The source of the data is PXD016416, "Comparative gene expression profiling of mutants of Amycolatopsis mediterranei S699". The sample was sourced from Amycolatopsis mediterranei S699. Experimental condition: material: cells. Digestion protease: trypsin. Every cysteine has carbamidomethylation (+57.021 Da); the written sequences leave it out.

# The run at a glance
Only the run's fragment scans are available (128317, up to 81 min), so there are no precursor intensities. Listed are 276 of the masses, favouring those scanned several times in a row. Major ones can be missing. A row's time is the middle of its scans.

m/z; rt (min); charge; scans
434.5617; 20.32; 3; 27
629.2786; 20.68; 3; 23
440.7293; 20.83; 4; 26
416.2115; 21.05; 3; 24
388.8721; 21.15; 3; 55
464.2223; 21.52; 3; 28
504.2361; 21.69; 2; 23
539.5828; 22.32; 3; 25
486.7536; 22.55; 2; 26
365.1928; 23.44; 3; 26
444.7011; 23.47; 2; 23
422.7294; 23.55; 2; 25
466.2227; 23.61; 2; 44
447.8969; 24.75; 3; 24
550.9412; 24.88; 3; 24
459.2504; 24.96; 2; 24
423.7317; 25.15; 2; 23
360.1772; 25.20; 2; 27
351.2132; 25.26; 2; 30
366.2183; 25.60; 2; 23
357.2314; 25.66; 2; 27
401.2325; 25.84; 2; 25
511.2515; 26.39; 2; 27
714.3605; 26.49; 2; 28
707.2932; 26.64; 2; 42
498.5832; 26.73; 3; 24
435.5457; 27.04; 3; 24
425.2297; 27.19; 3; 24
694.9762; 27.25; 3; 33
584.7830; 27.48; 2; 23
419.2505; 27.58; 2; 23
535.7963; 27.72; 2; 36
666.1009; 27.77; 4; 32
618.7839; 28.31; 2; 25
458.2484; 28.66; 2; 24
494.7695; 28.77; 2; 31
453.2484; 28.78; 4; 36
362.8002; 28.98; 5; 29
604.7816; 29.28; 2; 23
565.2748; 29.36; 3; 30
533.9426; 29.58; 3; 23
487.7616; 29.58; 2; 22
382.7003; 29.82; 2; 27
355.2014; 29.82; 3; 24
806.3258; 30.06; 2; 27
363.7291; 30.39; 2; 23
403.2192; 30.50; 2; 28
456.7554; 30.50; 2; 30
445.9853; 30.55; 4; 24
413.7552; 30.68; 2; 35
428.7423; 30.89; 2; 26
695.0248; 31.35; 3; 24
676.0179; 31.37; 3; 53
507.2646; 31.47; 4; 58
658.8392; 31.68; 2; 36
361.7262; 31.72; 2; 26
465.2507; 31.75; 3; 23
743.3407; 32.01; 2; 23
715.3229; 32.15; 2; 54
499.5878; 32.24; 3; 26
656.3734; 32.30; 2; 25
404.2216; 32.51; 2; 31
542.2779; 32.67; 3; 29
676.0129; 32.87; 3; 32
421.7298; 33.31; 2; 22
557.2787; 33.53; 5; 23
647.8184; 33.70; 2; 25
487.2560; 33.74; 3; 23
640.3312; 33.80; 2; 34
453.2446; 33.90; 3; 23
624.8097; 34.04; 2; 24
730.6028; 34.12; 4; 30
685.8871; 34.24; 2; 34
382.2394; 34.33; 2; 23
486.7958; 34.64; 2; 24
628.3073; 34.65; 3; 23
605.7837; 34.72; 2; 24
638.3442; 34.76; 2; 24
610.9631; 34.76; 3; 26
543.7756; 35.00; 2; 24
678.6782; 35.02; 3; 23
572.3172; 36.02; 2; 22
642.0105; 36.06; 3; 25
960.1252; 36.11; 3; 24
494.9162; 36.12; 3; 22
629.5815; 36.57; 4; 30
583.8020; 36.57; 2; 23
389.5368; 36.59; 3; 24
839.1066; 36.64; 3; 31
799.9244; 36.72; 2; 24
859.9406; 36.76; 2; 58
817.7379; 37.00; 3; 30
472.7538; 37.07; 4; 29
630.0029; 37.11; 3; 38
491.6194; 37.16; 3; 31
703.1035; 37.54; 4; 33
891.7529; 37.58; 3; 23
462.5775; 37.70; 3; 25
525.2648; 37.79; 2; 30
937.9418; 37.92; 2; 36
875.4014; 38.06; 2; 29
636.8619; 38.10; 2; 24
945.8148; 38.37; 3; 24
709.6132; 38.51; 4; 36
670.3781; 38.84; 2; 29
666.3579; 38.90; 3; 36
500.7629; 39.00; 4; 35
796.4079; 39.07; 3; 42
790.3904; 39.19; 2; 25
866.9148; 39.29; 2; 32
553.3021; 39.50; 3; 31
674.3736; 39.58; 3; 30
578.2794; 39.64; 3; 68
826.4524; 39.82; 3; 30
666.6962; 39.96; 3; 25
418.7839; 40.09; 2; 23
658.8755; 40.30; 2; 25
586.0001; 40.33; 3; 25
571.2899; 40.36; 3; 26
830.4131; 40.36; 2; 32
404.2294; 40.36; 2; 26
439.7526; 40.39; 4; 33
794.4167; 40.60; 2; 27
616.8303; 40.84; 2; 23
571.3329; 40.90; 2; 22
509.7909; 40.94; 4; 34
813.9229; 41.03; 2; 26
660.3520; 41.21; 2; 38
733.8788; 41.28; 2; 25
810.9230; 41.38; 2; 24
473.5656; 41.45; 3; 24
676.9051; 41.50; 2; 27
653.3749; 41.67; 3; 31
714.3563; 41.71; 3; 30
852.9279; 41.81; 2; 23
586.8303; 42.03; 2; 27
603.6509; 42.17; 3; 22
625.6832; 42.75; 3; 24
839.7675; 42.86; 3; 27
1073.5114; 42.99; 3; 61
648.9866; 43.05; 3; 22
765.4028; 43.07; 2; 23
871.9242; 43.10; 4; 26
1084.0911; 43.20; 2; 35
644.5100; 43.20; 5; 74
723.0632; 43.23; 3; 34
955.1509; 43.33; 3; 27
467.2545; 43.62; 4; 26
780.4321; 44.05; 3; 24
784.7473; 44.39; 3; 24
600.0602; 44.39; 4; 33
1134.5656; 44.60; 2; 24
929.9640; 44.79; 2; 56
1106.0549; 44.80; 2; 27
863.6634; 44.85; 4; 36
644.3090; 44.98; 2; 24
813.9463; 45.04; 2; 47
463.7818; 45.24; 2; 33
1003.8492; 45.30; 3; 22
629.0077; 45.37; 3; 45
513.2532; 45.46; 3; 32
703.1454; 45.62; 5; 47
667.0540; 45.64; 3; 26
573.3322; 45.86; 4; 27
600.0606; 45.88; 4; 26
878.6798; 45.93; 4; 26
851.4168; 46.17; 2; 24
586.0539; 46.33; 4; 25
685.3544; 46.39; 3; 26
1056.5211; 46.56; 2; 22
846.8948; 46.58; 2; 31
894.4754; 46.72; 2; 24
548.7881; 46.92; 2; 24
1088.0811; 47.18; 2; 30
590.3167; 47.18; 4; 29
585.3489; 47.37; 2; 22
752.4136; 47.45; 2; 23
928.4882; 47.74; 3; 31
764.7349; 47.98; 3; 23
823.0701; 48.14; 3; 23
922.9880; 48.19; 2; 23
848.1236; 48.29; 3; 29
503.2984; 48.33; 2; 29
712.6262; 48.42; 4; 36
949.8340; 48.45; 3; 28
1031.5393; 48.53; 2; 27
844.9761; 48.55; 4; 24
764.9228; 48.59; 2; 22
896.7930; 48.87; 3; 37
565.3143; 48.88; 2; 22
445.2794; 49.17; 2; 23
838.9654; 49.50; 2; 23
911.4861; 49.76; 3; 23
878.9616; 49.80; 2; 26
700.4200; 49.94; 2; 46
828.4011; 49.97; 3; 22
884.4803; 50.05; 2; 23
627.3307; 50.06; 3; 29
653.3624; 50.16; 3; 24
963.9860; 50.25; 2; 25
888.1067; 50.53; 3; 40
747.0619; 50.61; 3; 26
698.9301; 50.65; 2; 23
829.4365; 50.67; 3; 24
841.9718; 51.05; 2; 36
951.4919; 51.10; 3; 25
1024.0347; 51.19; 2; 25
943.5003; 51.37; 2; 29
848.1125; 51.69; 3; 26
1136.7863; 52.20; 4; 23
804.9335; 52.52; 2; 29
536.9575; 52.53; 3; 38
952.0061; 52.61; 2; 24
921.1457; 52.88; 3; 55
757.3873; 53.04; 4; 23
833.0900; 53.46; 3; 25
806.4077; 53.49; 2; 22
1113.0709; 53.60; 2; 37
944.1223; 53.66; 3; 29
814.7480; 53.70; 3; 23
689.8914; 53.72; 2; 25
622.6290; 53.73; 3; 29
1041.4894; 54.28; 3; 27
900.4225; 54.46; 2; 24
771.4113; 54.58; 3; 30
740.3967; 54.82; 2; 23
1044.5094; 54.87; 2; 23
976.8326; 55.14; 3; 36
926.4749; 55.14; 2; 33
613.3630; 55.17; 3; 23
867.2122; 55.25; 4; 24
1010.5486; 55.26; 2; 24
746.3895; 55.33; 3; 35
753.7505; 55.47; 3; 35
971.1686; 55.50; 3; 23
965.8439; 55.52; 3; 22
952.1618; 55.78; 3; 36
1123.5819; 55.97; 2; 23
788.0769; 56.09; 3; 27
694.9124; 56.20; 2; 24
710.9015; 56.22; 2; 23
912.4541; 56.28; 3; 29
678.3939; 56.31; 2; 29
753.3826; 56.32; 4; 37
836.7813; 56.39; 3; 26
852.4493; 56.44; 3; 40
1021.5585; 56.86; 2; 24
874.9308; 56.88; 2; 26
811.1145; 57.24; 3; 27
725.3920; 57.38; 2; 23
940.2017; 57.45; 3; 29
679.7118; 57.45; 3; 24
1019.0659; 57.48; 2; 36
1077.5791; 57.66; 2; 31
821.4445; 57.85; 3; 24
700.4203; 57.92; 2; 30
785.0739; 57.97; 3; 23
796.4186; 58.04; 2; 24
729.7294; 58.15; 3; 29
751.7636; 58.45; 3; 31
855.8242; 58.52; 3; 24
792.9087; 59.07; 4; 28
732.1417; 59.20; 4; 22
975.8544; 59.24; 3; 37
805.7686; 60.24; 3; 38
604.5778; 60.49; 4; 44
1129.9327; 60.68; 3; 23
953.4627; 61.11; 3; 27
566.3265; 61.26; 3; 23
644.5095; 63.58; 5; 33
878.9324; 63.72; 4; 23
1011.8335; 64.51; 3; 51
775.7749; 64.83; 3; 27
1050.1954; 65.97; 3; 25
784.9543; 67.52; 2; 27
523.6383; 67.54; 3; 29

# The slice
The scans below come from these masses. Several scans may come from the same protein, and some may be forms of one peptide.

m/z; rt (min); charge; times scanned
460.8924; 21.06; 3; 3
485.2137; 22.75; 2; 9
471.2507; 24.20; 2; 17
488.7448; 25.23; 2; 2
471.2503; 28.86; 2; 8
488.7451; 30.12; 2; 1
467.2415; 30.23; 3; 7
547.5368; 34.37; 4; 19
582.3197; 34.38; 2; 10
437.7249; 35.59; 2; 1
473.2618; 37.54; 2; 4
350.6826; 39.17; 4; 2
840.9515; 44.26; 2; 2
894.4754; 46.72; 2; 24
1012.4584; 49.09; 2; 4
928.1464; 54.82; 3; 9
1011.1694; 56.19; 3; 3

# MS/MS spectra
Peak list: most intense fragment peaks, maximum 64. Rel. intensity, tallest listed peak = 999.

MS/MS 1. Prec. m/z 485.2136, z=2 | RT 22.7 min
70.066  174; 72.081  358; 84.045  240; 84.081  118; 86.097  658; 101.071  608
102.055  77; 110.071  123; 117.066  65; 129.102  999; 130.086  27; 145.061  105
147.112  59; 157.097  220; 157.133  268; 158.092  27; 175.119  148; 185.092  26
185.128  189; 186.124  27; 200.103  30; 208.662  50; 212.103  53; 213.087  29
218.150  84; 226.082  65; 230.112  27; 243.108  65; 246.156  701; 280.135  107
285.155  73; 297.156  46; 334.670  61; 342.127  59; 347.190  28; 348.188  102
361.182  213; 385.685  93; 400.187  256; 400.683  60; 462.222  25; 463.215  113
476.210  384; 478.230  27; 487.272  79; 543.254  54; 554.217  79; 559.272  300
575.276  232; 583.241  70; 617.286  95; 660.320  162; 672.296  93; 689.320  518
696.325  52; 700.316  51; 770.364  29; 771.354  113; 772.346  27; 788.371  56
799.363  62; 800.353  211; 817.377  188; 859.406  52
Annotated peaks: none
Proposed peptide: no reliable match

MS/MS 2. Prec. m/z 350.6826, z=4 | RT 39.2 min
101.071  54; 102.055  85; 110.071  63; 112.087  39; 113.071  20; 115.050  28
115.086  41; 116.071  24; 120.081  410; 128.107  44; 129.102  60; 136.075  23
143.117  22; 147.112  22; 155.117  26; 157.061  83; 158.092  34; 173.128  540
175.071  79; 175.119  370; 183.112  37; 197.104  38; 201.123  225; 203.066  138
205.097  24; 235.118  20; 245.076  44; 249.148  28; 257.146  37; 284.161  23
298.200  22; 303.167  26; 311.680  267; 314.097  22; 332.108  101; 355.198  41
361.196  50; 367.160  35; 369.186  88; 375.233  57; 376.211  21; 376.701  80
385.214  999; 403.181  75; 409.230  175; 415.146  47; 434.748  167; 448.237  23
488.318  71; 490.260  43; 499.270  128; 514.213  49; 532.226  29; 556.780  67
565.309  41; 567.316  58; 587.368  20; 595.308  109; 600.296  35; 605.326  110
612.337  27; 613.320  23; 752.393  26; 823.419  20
Annotated peaks: 175.12 (y1); 409.23 (y3); 311.68 (y5++); 385.21 (y6++); 257.15 (y6+++); 434.75 (y7++); 499.27 (y8++); 556.78 (y9++); 600.30 (y10++); 201.12 (b2); 403.18 (b4); 532.23 (b5); 158.09 (y1-NH3); 605.33 (y5-NH3); 303.17 (y5-NH3++); 752.39 (y6-NH3); 376.70 (y6-NH3++); 490.26 (y8-H2O++); 183.11 (b2-H2O); 514.21 (b5-H2O); 173.13 (a2); 175.07 (internal SD-CO); 203.07 (internal SD); 205.10 (internal FG); 235.12 (internal PH); 245.08 (internal DE); 314.10 (internal SDE-H2O); 332.11 (internal SDE); 361.20 (internal FGR); 448.24 (internal GRPH); 102.06 (imm E); 110.07 (imm H); 112.09 (imm R-NH3); 120.08 (imm F)
Proposed peptide: TVSDEVFGRPHR
P(correct): 99%

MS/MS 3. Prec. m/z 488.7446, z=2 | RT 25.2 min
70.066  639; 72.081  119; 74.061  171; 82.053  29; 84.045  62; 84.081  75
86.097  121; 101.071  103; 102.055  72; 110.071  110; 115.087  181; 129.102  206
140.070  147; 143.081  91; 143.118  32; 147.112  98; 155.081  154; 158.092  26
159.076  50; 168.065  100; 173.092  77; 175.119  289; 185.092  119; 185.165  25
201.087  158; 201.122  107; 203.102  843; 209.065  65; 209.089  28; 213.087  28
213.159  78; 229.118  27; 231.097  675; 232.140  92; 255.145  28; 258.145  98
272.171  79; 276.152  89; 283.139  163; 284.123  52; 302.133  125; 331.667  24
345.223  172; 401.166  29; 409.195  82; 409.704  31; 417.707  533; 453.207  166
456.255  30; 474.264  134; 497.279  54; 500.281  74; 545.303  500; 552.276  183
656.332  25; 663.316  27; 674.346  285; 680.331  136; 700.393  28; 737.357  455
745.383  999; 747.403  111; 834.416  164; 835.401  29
Annotated peaks: 175.12 (y1); 453.21 (y3); 552.28 (y4); 680.33 (y5); 737.36 (y6); 834.42 (y7); 417.71 (y7++); 143.08 (b2); 158.09 (y1-NH3); 331.67 (y5-H2O++); 409.20 (y7-NH3++); 115.09 (a2); 283.14 (internal PGQ); 70.07 (imm P); 72.08 (imm V); 84.05 (imm Q-NH3); 101.07 (imm Q)
Proposed peptide: AAPGQVYDR
P(correct): 95%
Probably mixed in: TEAEAEIGR (2+, m/z 488.24): 231.10 (b2); 232.14 (y2); 302.13 (b3); 345.22 (y3); 474.26 (y4); 545.30 (y5); 674.35 (y6); 745.38 (y7)

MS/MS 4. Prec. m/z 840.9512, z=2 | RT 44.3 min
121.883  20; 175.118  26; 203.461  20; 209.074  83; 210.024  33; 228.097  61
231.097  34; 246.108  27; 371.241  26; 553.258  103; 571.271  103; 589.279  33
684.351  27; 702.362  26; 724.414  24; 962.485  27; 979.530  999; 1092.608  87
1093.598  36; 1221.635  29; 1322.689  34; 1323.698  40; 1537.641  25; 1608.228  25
Annotated peaks: 175.12 (y1); 371.24 (y3); 724.41 (y6); 979.53 (y9); 1092.61 (y10); 1221.64 (y11); 1322.69 (y12); 246.11 (b3); 589.28 (b6); 702.36 (b7); 962.49 (y9-NH3); 228.10 (b3-H2O); 571.27 (b6-H2O); 684.35 (b7-H2O); 231.10 (internal TE); 1323.70 (y12 isotope)
Proposed peptide: STGLTEIPTGPQQPVR
P(correct): 99%

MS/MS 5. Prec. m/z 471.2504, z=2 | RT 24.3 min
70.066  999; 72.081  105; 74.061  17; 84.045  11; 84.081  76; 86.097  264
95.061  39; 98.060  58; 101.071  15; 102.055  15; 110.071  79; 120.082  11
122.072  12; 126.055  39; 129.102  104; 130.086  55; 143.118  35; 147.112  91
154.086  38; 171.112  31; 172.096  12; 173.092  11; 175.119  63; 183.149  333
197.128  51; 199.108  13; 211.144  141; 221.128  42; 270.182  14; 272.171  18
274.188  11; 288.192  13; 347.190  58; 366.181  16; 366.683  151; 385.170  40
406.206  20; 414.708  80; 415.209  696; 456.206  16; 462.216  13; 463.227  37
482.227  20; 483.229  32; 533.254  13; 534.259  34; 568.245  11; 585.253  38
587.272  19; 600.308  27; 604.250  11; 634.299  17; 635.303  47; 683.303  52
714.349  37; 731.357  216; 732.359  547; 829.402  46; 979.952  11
Annotated peaks: 147.11 (y1); 347.19 (y3); 462.22 (y4); 533.25 (y5); 634.30 (y6); 731.36 (y7); 366.18 (y7++); 414.71 (y8++); 211.14 (b2); 129.10 (y1-H2O); 130.09 (y1-NH3); 183.15 (a2); 171.11 (internal PT-CO); 173.09 (internal TA); 199.11 (internal PT); 385.17 (internal PTAD); 456.21 (internal PTADA); 585.25 (internal PTADAE); 70.07 (imm P); 74.06 (imm T); 84.05 (imm E-H2O); 84.08 (imm K-NH3); 86.10 (imm L/I); 102.06 (imm E)
Proposed peptide: LPPTADAEK
P(correct): 99%

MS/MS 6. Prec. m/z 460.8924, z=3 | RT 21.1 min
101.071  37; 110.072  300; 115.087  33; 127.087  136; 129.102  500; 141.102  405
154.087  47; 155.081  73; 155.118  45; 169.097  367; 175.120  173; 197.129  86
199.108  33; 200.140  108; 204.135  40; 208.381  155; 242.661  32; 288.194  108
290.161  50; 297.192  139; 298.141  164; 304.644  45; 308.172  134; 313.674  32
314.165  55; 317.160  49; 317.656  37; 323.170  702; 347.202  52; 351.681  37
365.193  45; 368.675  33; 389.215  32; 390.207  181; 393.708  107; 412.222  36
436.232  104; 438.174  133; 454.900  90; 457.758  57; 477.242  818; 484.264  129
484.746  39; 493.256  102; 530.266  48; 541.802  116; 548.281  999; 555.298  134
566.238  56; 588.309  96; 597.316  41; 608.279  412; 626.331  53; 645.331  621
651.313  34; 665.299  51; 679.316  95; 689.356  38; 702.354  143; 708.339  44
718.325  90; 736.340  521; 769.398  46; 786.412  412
Annotated peaks: 175.12 (y1); 390.21 (y3); 477.24 (y4); 548.28 (y5); 645.33 (y6); 323.17 (y6++); 702.35 (y7); 351.68 (y7++); 308.17 (b3); 365.19 (b4); 436.23 (b5); 493.26 (b6); 608.28 (b7); 304.64 (b7++); 679.32 (b8); 736.34 (b9); 368.68 (b9++); 530.27 (y5-H2O); 314.17 (y6-H2O++); 290.16 (b3-H2O); 718.33 (b9-H2O); 708.34 (a9); 127.09 (internal GP-CO); 141.10 (internal PA-CO); 155.08 (internal GP); 169.10 (internal PA); 110.07 (imm H)
Proposed peptide: AVHGAGDAGPASNTR
P(correct): 99%

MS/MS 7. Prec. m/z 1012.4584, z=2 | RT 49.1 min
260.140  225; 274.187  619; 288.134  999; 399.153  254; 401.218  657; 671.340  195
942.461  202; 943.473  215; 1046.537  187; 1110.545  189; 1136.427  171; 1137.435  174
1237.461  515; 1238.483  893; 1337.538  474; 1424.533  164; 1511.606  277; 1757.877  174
Annotated peaks: 274.19 (y2); 1136.43 (y10); 288.13 (b2); 401.22 (b3); 260.14 (a2); 1137.44 (y10 isotope)
Proposed peptide: TWLLSSVTGSDDEDEDVR
P(correct): 90%

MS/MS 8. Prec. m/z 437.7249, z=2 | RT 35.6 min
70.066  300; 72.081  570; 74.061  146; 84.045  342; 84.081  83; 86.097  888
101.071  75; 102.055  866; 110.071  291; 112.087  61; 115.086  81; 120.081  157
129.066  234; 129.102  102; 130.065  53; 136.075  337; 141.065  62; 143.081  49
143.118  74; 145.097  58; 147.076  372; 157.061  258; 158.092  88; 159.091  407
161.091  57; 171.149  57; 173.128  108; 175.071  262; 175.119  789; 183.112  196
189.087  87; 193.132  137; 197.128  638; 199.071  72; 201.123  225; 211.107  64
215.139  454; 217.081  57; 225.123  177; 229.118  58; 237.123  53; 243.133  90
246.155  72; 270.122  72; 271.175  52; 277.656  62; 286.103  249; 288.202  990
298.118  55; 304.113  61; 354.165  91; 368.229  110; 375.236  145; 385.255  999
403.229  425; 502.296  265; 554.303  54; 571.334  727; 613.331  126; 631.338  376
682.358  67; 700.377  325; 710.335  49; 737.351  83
Annotated peaks: 175.12 (y1); 288.20 (y2); 385.26 (y3); 571.33 (y4); 700.38 (y5); 175.07 (b2); 304.11 (b3); 158.09 (y1-NH3); 271.18 (y2-NH3); 368.23 (y3-NH3); 554.30 (y4-NH3); 277.66 (y4-NH3++); 157.06 (b2-H2O); 286.10 (b3-H2O); 147.08 (a2); 189.09 (internal SE-CO); 199.07 (internal SE-H2O); 217.08 (internal SE); 70.07 (imm P); 84.05 (imm E-H2O); 86.10 (imm L/I); 102.06 (imm E); 112.09 (imm R-NH3); 159.09 (imm W)
Proposed peptide: SSEWPLR
P(correct): 99%

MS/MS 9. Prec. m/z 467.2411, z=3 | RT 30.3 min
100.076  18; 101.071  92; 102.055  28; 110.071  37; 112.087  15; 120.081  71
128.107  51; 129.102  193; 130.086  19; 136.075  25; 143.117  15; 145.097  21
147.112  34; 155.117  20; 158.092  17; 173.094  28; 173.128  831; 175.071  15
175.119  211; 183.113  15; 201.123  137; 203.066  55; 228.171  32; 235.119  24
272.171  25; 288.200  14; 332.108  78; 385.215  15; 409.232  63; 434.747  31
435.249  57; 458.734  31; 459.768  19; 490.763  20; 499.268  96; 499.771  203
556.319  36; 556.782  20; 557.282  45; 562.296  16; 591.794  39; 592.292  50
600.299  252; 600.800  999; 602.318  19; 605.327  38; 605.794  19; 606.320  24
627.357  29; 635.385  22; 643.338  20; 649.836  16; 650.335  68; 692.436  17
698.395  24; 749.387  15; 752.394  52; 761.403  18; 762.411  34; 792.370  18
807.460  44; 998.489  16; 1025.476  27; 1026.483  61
The same neutral mass as scan 2, at another charge, but 9 min earlier. Recurring here: scan 2's b2, y1, y3, y6++, y7++, y8++, y9++ and y10++.
Annotated peaks: 175.12 (y1); 409.23 (y3); 385.22 (y6++); 434.75 (y7++); 499.27 (y8++); 556.78 (y9++); 600.30 (y10++); 649.84 (y11++); 201.12 (b2); 158.09 (y1-NH3); 605.33 (y5-NH3); 752.39 (y6-NH3); 183.11 (b2-H2O); 173.13 (a2); 175.07 (internal SD-CO); 203.07 (internal SD); 235.12 (internal PH); 332.11 (internal SDE); 102.06 (imm E); 110.07 (imm H); 112.09 (imm R-NH3); 120.08 (imm F)
Proposed peptide: TVSDEVFGRPHR
P(correct): 99%

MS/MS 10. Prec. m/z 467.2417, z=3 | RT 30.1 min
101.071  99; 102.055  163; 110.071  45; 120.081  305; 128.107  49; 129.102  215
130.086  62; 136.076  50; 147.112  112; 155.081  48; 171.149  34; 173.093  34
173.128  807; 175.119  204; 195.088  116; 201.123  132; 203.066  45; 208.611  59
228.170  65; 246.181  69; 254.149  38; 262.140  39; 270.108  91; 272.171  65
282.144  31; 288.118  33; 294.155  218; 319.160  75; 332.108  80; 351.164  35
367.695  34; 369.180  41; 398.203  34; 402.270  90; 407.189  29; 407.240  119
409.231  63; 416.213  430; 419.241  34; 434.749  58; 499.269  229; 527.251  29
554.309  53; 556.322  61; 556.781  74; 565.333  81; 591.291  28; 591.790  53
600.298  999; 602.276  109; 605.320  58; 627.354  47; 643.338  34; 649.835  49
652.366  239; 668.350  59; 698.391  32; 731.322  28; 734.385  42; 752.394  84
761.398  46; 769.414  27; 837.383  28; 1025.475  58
Same precursor as scan 9 and at about the same time. The peaks in common include scan 9's b2, y1, y3, y7++, y8++, y9++, y10++ and y11++.
Annotated peaks: 175.12 (y1); 409.23 (y3); 565.33 (y4); 769.41 (y6); 434.75 (y7++); 499.27 (y8++); 556.78 (y9++); 600.30 (y10++); 649.84 (y11++); 201.12 (b2); 605.32 (y5-NH3); 752.39 (y6-NH3); 591.29 (y10-H2O++); 591.79 (y10-NH3++); 173.13 (a2); 203.07 (internal SD); 332.11 (internal SDE); 102.06 (imm E); 110.07 (imm H); 120.08 (imm F)
Proposed peptide: TVSDEVFGRPHR
P(correct): 99%
Probably mixed in: GHVIFNEGEPGDK (3+, m/z 466.89): 147.11 (y1); 195.09 (b2); 262.14 (y2); 294.16 (b3); 319.16 (y3); 407.24 (b4); 416.21 (y4); 554.31 (b5); 602.28 (y6); 668.35 (b6); 731.32 (y7)

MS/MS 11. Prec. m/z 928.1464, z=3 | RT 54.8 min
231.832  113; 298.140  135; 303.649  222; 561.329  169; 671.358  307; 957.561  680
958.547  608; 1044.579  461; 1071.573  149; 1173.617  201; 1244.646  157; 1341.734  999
Annotated peaks: 561.33 (y5); 957.56 (y8); 1044.58 (y9); 1173.62 (y10); 1244.65 (y11); 1341.73 (y12); 671.36 (y12++); 298.14 (internal PAE)
Proposed peptide: VTLGSLQAENGWNAPAESPWLTTALR
P(correct): 60%

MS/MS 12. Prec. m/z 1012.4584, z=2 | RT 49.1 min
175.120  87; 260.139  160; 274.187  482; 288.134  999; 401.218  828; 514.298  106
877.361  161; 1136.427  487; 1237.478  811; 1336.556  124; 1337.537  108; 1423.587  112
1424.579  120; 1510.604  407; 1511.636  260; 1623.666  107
The same precursor as scan 7 and at about the same time. Recurring here: that scan's b2, b3, y2 and y10.
Annotated peaks: 175.12 (y1); 274.19 (y2); 877.36 (y7); 1136.43 (y10); 1237.48 (y11); 1336.56 (y12); 1423.59 (y13); 1510.60 (y14); 1623.67 (y15); 288.13 (b2); 401.22 (b3); 514.30 (b4); 260.14 (a2); 1424.58 (y13 isotope)
Proposed peptide: TWLLSSVTGSDDEDEDVR
P(correct): 99%

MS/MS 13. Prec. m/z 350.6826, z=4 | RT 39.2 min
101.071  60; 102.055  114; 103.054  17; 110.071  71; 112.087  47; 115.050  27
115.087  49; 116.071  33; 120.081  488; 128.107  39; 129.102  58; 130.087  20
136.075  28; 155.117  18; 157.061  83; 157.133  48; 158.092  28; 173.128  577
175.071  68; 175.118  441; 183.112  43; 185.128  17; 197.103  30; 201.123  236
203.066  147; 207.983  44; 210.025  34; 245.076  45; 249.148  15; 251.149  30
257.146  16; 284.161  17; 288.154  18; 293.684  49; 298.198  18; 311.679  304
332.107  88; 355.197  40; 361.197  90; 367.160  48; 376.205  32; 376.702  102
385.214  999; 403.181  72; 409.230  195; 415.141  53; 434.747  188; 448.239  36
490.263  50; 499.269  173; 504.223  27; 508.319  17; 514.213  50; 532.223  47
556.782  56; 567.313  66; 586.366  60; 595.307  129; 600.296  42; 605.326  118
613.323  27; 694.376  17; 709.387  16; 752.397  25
Same precursor as scan 2 and at about the same time. Shared peaks include scan 2's y3, y5++, y6++, y6+++, y7++, y8++, y9++ and y10++.
Annotated peaks: 175.12 (y1); 409.23 (y3); 311.68 (y5++); 385.21 (y6++); 257.15 (y6+++); 434.75 (y7++); 499.27 (y8++); 556.78 (y9++); 600.30 (y10++); 201.12 (b2); 288.15 (b3); 403.18 (b4); 532.22 (b5); 158.09 (y1-NH3); 605.33 (y5-NH3); 752.40 (y6-NH3); 376.70 (y6-NH3++); 490.26 (y8-H2O++); 183.11 (b2-H2O); 514.21 (b5-H2O); 173.13 (a2); 175.07 (internal SD-CO); 203.07 (internal SD); 245.08 (internal DE); 332.11 (internal SDE); 361.20 (internal FGR); 448.24 (internal GRPH); 102.06 (imm E); 110.07 (imm H); 112.09 (imm R-NH3); 120.08 (imm F)
Proposed peptide: TVSDEVFGRPHR
P(correct): 99%

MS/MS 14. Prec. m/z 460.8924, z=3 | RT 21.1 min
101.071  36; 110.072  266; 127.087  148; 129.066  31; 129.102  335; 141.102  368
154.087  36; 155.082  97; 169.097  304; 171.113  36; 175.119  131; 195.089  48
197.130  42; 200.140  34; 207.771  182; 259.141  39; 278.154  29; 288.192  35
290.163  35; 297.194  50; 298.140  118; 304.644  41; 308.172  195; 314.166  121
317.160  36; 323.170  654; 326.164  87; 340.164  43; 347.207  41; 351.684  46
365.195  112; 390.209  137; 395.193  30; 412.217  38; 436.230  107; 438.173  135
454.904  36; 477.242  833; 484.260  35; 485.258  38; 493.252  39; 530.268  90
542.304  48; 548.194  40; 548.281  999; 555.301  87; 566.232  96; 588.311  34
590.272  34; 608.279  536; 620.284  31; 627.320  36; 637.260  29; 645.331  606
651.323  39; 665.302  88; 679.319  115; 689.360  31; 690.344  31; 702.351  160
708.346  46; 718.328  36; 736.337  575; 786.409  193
Same precursor as scan 6 and at about the same time. Shared peaks include scan 6's y1, y3, y4, y5, y6, y6++, y7 and y7++.
Annotated peaks: 175.12 (y1); 390.21 (y3); 477.24 (y4); 548.28 (y5); 645.33 (y6); 323.17 (y6++); 702.35 (y7); 351.68 (y7++); 171.11 (b2); 308.17 (b3); 365.20 (b4); 436.23 (b5); 493.25 (b6); 608.28 (b7); 304.64 (b7++); 679.32 (b8); 340.16 (b8++); 736.34 (b9); 259.14 (y2-NH3); 530.27 (y5-H2O); 627.32 (y6-H2O); 314.17 (y6-H2O++); 290.16 (b3-H2O); 590.27 (b7-H2O); 718.33 (b9-H2O); 651.32 (a8); 708.35 (a9); 101.07 (internal GA-CO); 127.09 (internal GP-CO); 129.07 (internal GA); 141.10 (internal PA-CO); 155.08 (internal GP); 169.10 (internal PA); 195.09 (internal HG); 110.07 (imm H)
Proposed peptide: AVHGAGDAGPASNTR
P(correct): 99%

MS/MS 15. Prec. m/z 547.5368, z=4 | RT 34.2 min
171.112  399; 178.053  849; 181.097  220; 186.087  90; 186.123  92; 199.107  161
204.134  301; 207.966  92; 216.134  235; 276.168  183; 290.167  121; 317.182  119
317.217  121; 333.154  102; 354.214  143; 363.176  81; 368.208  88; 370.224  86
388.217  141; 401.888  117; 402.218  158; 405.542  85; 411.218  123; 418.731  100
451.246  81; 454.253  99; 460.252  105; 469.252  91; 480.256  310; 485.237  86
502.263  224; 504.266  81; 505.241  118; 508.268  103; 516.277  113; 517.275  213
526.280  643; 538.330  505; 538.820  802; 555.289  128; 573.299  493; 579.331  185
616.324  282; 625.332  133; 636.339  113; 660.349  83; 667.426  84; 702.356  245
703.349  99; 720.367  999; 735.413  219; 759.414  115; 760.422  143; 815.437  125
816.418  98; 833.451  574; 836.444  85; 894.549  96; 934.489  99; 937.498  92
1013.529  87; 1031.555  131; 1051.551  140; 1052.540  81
Annotated peaks: none
Proposed peptide: no confident match

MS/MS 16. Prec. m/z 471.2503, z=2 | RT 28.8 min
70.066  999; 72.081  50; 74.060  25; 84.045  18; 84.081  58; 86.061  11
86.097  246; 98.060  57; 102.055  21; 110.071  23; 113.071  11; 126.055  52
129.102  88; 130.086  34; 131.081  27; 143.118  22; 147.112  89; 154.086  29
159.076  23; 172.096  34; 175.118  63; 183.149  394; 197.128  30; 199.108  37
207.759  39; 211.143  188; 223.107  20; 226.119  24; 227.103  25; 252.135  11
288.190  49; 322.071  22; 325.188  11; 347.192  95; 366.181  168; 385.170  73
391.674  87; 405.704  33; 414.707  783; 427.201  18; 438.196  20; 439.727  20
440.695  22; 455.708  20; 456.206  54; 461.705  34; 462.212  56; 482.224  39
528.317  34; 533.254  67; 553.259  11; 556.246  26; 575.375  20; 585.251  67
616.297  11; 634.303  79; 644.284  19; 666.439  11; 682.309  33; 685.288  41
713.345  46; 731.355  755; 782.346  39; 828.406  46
Same precursor as scan 5, but 4 min later. Shared peaks include that scan's b2, y1, y3, y5, y6, y7, y7++ and y8++.
Annotated peaks: 147.11 (y1); 347.19 (y3); 533.25 (y5); 634.30 (y6); 731.36 (y7); 366.18 (y7++); 828.41 (y8); 414.71 (y8++); 211.14 (b2); 129.10 (y1-H2O); 130.09 (y1-NH3); 616.30 (y6-H2O); 713.35 (y7-H2O); 405.70 (y8-H2O++); 183.15 (a2); 199.11 (internal PT); 385.17 (internal PTAD); 456.21 (internal PTADA); 482.22 (internal PPTAD); 553.26 (internal PPTADA); 585.25 (internal PTADAE); 70.07 (imm P); 74.06 (imm T); 84.05 (imm E-H2O); 84.08 (imm K-NH3); 86.10 (imm L/I); 102.06 (imm E)
Proposed peptide: LPPTADAEK
P(correct): 99%

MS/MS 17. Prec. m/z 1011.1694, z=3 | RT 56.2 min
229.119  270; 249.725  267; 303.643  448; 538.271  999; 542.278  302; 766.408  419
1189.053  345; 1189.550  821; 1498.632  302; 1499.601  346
Annotated peaks: 538.27 (y4); 1498.63 (y13); 1189.05 (y22++); 542.28 (b5); 229.12 (internal VE); 1189.55 (y22++ isotope)
Proposed peptide: EAVELLPQLGALADLPTGM(ox)AADWDPEHR
P(correct): 60%

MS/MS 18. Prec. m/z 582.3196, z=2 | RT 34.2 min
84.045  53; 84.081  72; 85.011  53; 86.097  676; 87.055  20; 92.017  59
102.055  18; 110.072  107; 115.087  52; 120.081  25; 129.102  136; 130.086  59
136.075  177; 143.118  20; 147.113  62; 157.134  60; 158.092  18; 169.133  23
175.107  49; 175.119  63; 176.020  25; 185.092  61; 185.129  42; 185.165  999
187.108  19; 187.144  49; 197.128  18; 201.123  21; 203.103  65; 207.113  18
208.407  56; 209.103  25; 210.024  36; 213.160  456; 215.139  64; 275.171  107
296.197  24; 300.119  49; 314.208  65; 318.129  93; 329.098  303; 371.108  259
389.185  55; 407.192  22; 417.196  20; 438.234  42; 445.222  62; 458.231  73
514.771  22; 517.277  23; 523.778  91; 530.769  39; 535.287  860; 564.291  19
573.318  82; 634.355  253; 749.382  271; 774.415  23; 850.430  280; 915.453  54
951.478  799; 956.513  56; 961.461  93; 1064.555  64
Annotated peaks: 147.11 (y1); 275.17 (y3); 438.23 (y4); 535.29 (y5); 634.36 (y6); 749.38 (y7); 850.43 (y8); 951.48 (y9); 1064.56 (y10); 213.16 (b2); 314.21 (b3); 129.10 (y1-H2O); 130.09 (y1-NH3); 201.12 (y2-NH3); 523.78 (y10-H2O++); 296.20 (b3-H2O); 185.17 (a2); 573.32 (precursor-H2O++); 169.13 (internal VP-CO); 175.11 (internal TT-CO); 185.09 (internal TT-H2O); 187.14 (internal LT-CO); 197.13 (internal VP); 203.10 (internal TT); 215.14 (internal LT); 300.12 (internal TTD-H2O); 318.13 (internal TTD); 417.20 (internal TTDV); 84.08 (imm K-NH3); 86.10 (imm L/I); 136.08 (imm Y)
Proposed peptide: VLTTDVPYGAK
P(correct): 99%

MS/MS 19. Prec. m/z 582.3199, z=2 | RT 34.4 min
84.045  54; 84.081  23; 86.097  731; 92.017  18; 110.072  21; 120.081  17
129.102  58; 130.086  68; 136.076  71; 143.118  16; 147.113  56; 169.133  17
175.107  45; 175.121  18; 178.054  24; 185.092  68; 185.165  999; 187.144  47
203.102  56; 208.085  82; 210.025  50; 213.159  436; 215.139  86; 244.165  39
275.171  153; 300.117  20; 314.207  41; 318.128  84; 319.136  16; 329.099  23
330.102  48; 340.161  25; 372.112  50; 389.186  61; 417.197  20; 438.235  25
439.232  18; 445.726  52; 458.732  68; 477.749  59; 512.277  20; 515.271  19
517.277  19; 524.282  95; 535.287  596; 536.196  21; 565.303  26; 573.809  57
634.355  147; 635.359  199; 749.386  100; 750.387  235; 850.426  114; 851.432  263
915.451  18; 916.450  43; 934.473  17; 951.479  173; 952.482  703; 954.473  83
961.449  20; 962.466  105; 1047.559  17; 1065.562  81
The same precursor as scan 18 and at about the same time. The peaks in common include that scan's y1, y3, y4, y5, y6, y7, y8 and y9.
Annotated peaks: 147.11 (y1); 275.17 (y3); 438.24 (y4); 535.29 (y5); 634.36 (y6); 749.39 (y7); 850.43 (y8); 951.48 (y9); 213.16 (b2); 314.21 (b3); 129.10 (y1-H2O); 130.09 (y1-NH3); 512.28 (b5-H2O); 185.17 (a2); 573.81 (precursor-NH3++); 175.11 (internal TT-CO); 185.09 (internal TT-H2O); 187.14 (internal LT-CO); 203.10 (internal TT); 215.14 (internal LT); 300.12 (internal TTD-H2O); 318.13 (internal TTD); 417.20 (internal TTDV); 84.08 (imm K-NH3); 86.10 (imm L/I); 136.08 (imm Y)
Proposed peptide: VLTTDVPYGAK
P(correct): 99%

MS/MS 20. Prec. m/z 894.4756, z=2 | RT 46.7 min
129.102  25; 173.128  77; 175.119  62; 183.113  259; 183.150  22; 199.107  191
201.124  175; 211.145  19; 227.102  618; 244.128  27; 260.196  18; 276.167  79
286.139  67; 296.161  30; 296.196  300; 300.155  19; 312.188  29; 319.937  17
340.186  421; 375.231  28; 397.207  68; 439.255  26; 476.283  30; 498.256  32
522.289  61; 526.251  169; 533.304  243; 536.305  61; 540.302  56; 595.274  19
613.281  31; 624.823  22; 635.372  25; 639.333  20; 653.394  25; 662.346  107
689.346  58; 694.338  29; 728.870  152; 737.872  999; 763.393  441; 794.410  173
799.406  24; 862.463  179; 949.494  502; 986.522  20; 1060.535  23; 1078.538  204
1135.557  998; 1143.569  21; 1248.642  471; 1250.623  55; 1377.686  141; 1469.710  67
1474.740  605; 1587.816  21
Annotated peaks: none
Proposed peptide: no peptide assigned

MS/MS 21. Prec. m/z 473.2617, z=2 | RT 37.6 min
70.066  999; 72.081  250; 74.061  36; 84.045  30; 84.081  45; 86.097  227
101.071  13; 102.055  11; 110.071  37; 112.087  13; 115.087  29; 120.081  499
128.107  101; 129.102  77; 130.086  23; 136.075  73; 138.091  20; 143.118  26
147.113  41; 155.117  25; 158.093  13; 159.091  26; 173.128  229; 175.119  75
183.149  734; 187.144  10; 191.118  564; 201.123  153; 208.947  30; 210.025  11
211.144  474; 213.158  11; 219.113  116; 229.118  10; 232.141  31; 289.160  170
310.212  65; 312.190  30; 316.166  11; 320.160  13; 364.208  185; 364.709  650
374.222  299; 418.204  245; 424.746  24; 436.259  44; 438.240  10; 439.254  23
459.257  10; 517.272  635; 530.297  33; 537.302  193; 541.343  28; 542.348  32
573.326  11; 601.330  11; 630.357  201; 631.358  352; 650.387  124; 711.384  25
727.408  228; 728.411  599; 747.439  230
Annotated peaks: 175.12 (y1); 232.14 (y2); 289.16 (y3); 418.20 (y4); 517.27 (y5); 630.36 (y6); 727.41 (y7); 364.21 (y7++); 219.11 (b2); 316.17 (b3); 158.09 (y1-NH3); 191.12 (a2); 183.15 (internal PL-CO); 201.12 (internal VE-CO); 211.14 (internal PL); 213.16 (internal LV); 229.12 (internal VE); 310.21 (internal PLV); 439.25 (internal PLVE); 70.07 (imm P); 72.08 (imm V); 84.05 (imm E-H2O); 86.10 (imm L/I); 102.06 (imm E); 112.09 (imm R-NH3); 120.08 (imm F)
Proposed peptide: AFPLVEGGR
P(correct): 99%

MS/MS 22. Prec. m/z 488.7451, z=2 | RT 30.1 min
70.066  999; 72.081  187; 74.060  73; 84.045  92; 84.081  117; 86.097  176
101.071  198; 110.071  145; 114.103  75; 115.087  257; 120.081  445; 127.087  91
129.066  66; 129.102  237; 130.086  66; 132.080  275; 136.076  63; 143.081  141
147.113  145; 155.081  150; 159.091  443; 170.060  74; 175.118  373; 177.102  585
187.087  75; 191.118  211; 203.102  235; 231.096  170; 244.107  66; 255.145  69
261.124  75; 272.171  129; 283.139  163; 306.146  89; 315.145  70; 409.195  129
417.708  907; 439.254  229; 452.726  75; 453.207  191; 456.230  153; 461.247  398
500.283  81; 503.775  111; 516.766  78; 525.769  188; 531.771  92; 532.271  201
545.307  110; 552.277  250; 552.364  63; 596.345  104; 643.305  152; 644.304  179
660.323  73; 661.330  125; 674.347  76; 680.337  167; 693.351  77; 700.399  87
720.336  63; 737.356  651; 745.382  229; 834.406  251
Same precursor as scan 3, but 5 min later. Recurring here: that scan's b2, y1, y3, y4, y5, y6, y7 and y7++.
Annotated peaks: 175.12 (y1); 453.21 (y3); 552.28 (y4); 680.34 (y5); 737.36 (y6); 834.41 (y7); 417.71 (y7++); 143.08 (b2); 720.34 (y6-NH3); 409.20 (y7-NH3++); 115.09 (a2); 283.14 (internal PGQ); 70.07 (imm P); 72.08 (imm V); 84.05 (imm Q-NH3); 101.07 (imm Q); 136.08 (imm Y)
Proposed peptide: AAPGQVYDR
P(correct): 99%

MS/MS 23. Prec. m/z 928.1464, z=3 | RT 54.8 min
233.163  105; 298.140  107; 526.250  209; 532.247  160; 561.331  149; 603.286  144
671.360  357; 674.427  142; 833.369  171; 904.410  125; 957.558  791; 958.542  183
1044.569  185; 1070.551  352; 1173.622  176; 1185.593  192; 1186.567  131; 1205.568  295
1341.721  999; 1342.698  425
Annotated peaks: 561.33 (y5); 674.43 (y6); 957.56 (y8); 1044.57 (y9); 1173.62 (y10); 1341.72 (y12); 671.36 (y12++); 1070.55 (b11); 298.14 (internal PAE)
Proposed peptide: VTLGSLQAENGWNAPAESPWLTTALR
P(correct): 90%
Probably mixed in: IFWDNAYAVHHLTDAEPELADLPALATEAGNADR (4+, m/z 927.45): 532.25 (y5); 603.29 (y6); 904.41 (y9); 1185.59 (y12)

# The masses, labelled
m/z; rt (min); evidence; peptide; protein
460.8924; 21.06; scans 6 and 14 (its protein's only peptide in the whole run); AVHGAGDAGPASNTR; Adenine DNA glycosylase (A0A9R0UE30) (rests on one peptide)
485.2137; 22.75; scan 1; unlabelled; -
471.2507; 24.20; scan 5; LPPTADAEK; M20/M25/M40 family peptidase (A0A9R0P7Z8)
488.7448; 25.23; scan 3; AAPGQVYDR; DUF2185 domain-containing protein (A0A9R0P7X9)
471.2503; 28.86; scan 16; LPPTADAEK; M20/M25/M40 family peptidase (A0A9R0P7Z8)
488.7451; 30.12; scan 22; AAPGQVYDR; DUF2185 domain-containing protein (A0A9R0P7X9)
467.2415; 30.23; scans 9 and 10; TVSDEVFGRPHR; M20/M25/M40 family peptidase (A0A9R0P7Z8)
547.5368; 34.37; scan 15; unlabelled; -
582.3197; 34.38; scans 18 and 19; VLTTDVPYGAK; M20/M25/M40 family peptidase (A0A9R0P7Z8)
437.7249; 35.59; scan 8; SSEWPLR; DUF2185 domain-containing protein (A0A9R0P7X9)
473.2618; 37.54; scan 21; AFPLVEGGR; M20/M25/M40 family peptidase (A0A9R0P7Z8)
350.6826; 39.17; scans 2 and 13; TVSDEVFGRPHR; M20/M25/M40 family peptidase (A0A9R0P7Z8)
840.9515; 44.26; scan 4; STGLTEIPTGPQQPVR; DUF2185 domain-containing protein (A0A9R0P7X9)
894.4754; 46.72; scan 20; unlabelled; -
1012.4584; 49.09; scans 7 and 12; TWLLSSVTGSDDEDEDVR; DUF2185 domain-containing protein (A0A9R0P7X9)
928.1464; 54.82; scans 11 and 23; VTLGSLQAENGWNAPAESPWLTTALR; M20/M25/M40 family peptidase (A0A9R0P7Z8)
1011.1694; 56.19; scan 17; EAVELLPQLGALADLPTGM(ox)AADWDPEHR (uncertain); DUF2185 domain-containing protein (A0A9R0P7X9), if the peptide is right

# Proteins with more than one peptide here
- Scans 2, 5, 9, 10, 13, 16, 18, 19, 21 and 23: 5 peptides of M20/M25/M40 family peptidase (RAM_47260, A0A9R0P7Z8). These scans cover residues 287-295, 344-352 and 360-408 of its 472 residues. Scan 11 may belong here too.
- Scans 3, 4, 7, 8, 12 and 22: 4 peptides of DUF2185 domain-containing protein (RAM_47110, A0A9R0P7X9). These scans cover residues 2-8, 93-110, 132-147 and 196-204 of its 216 residues. Scan 17 may belong here too.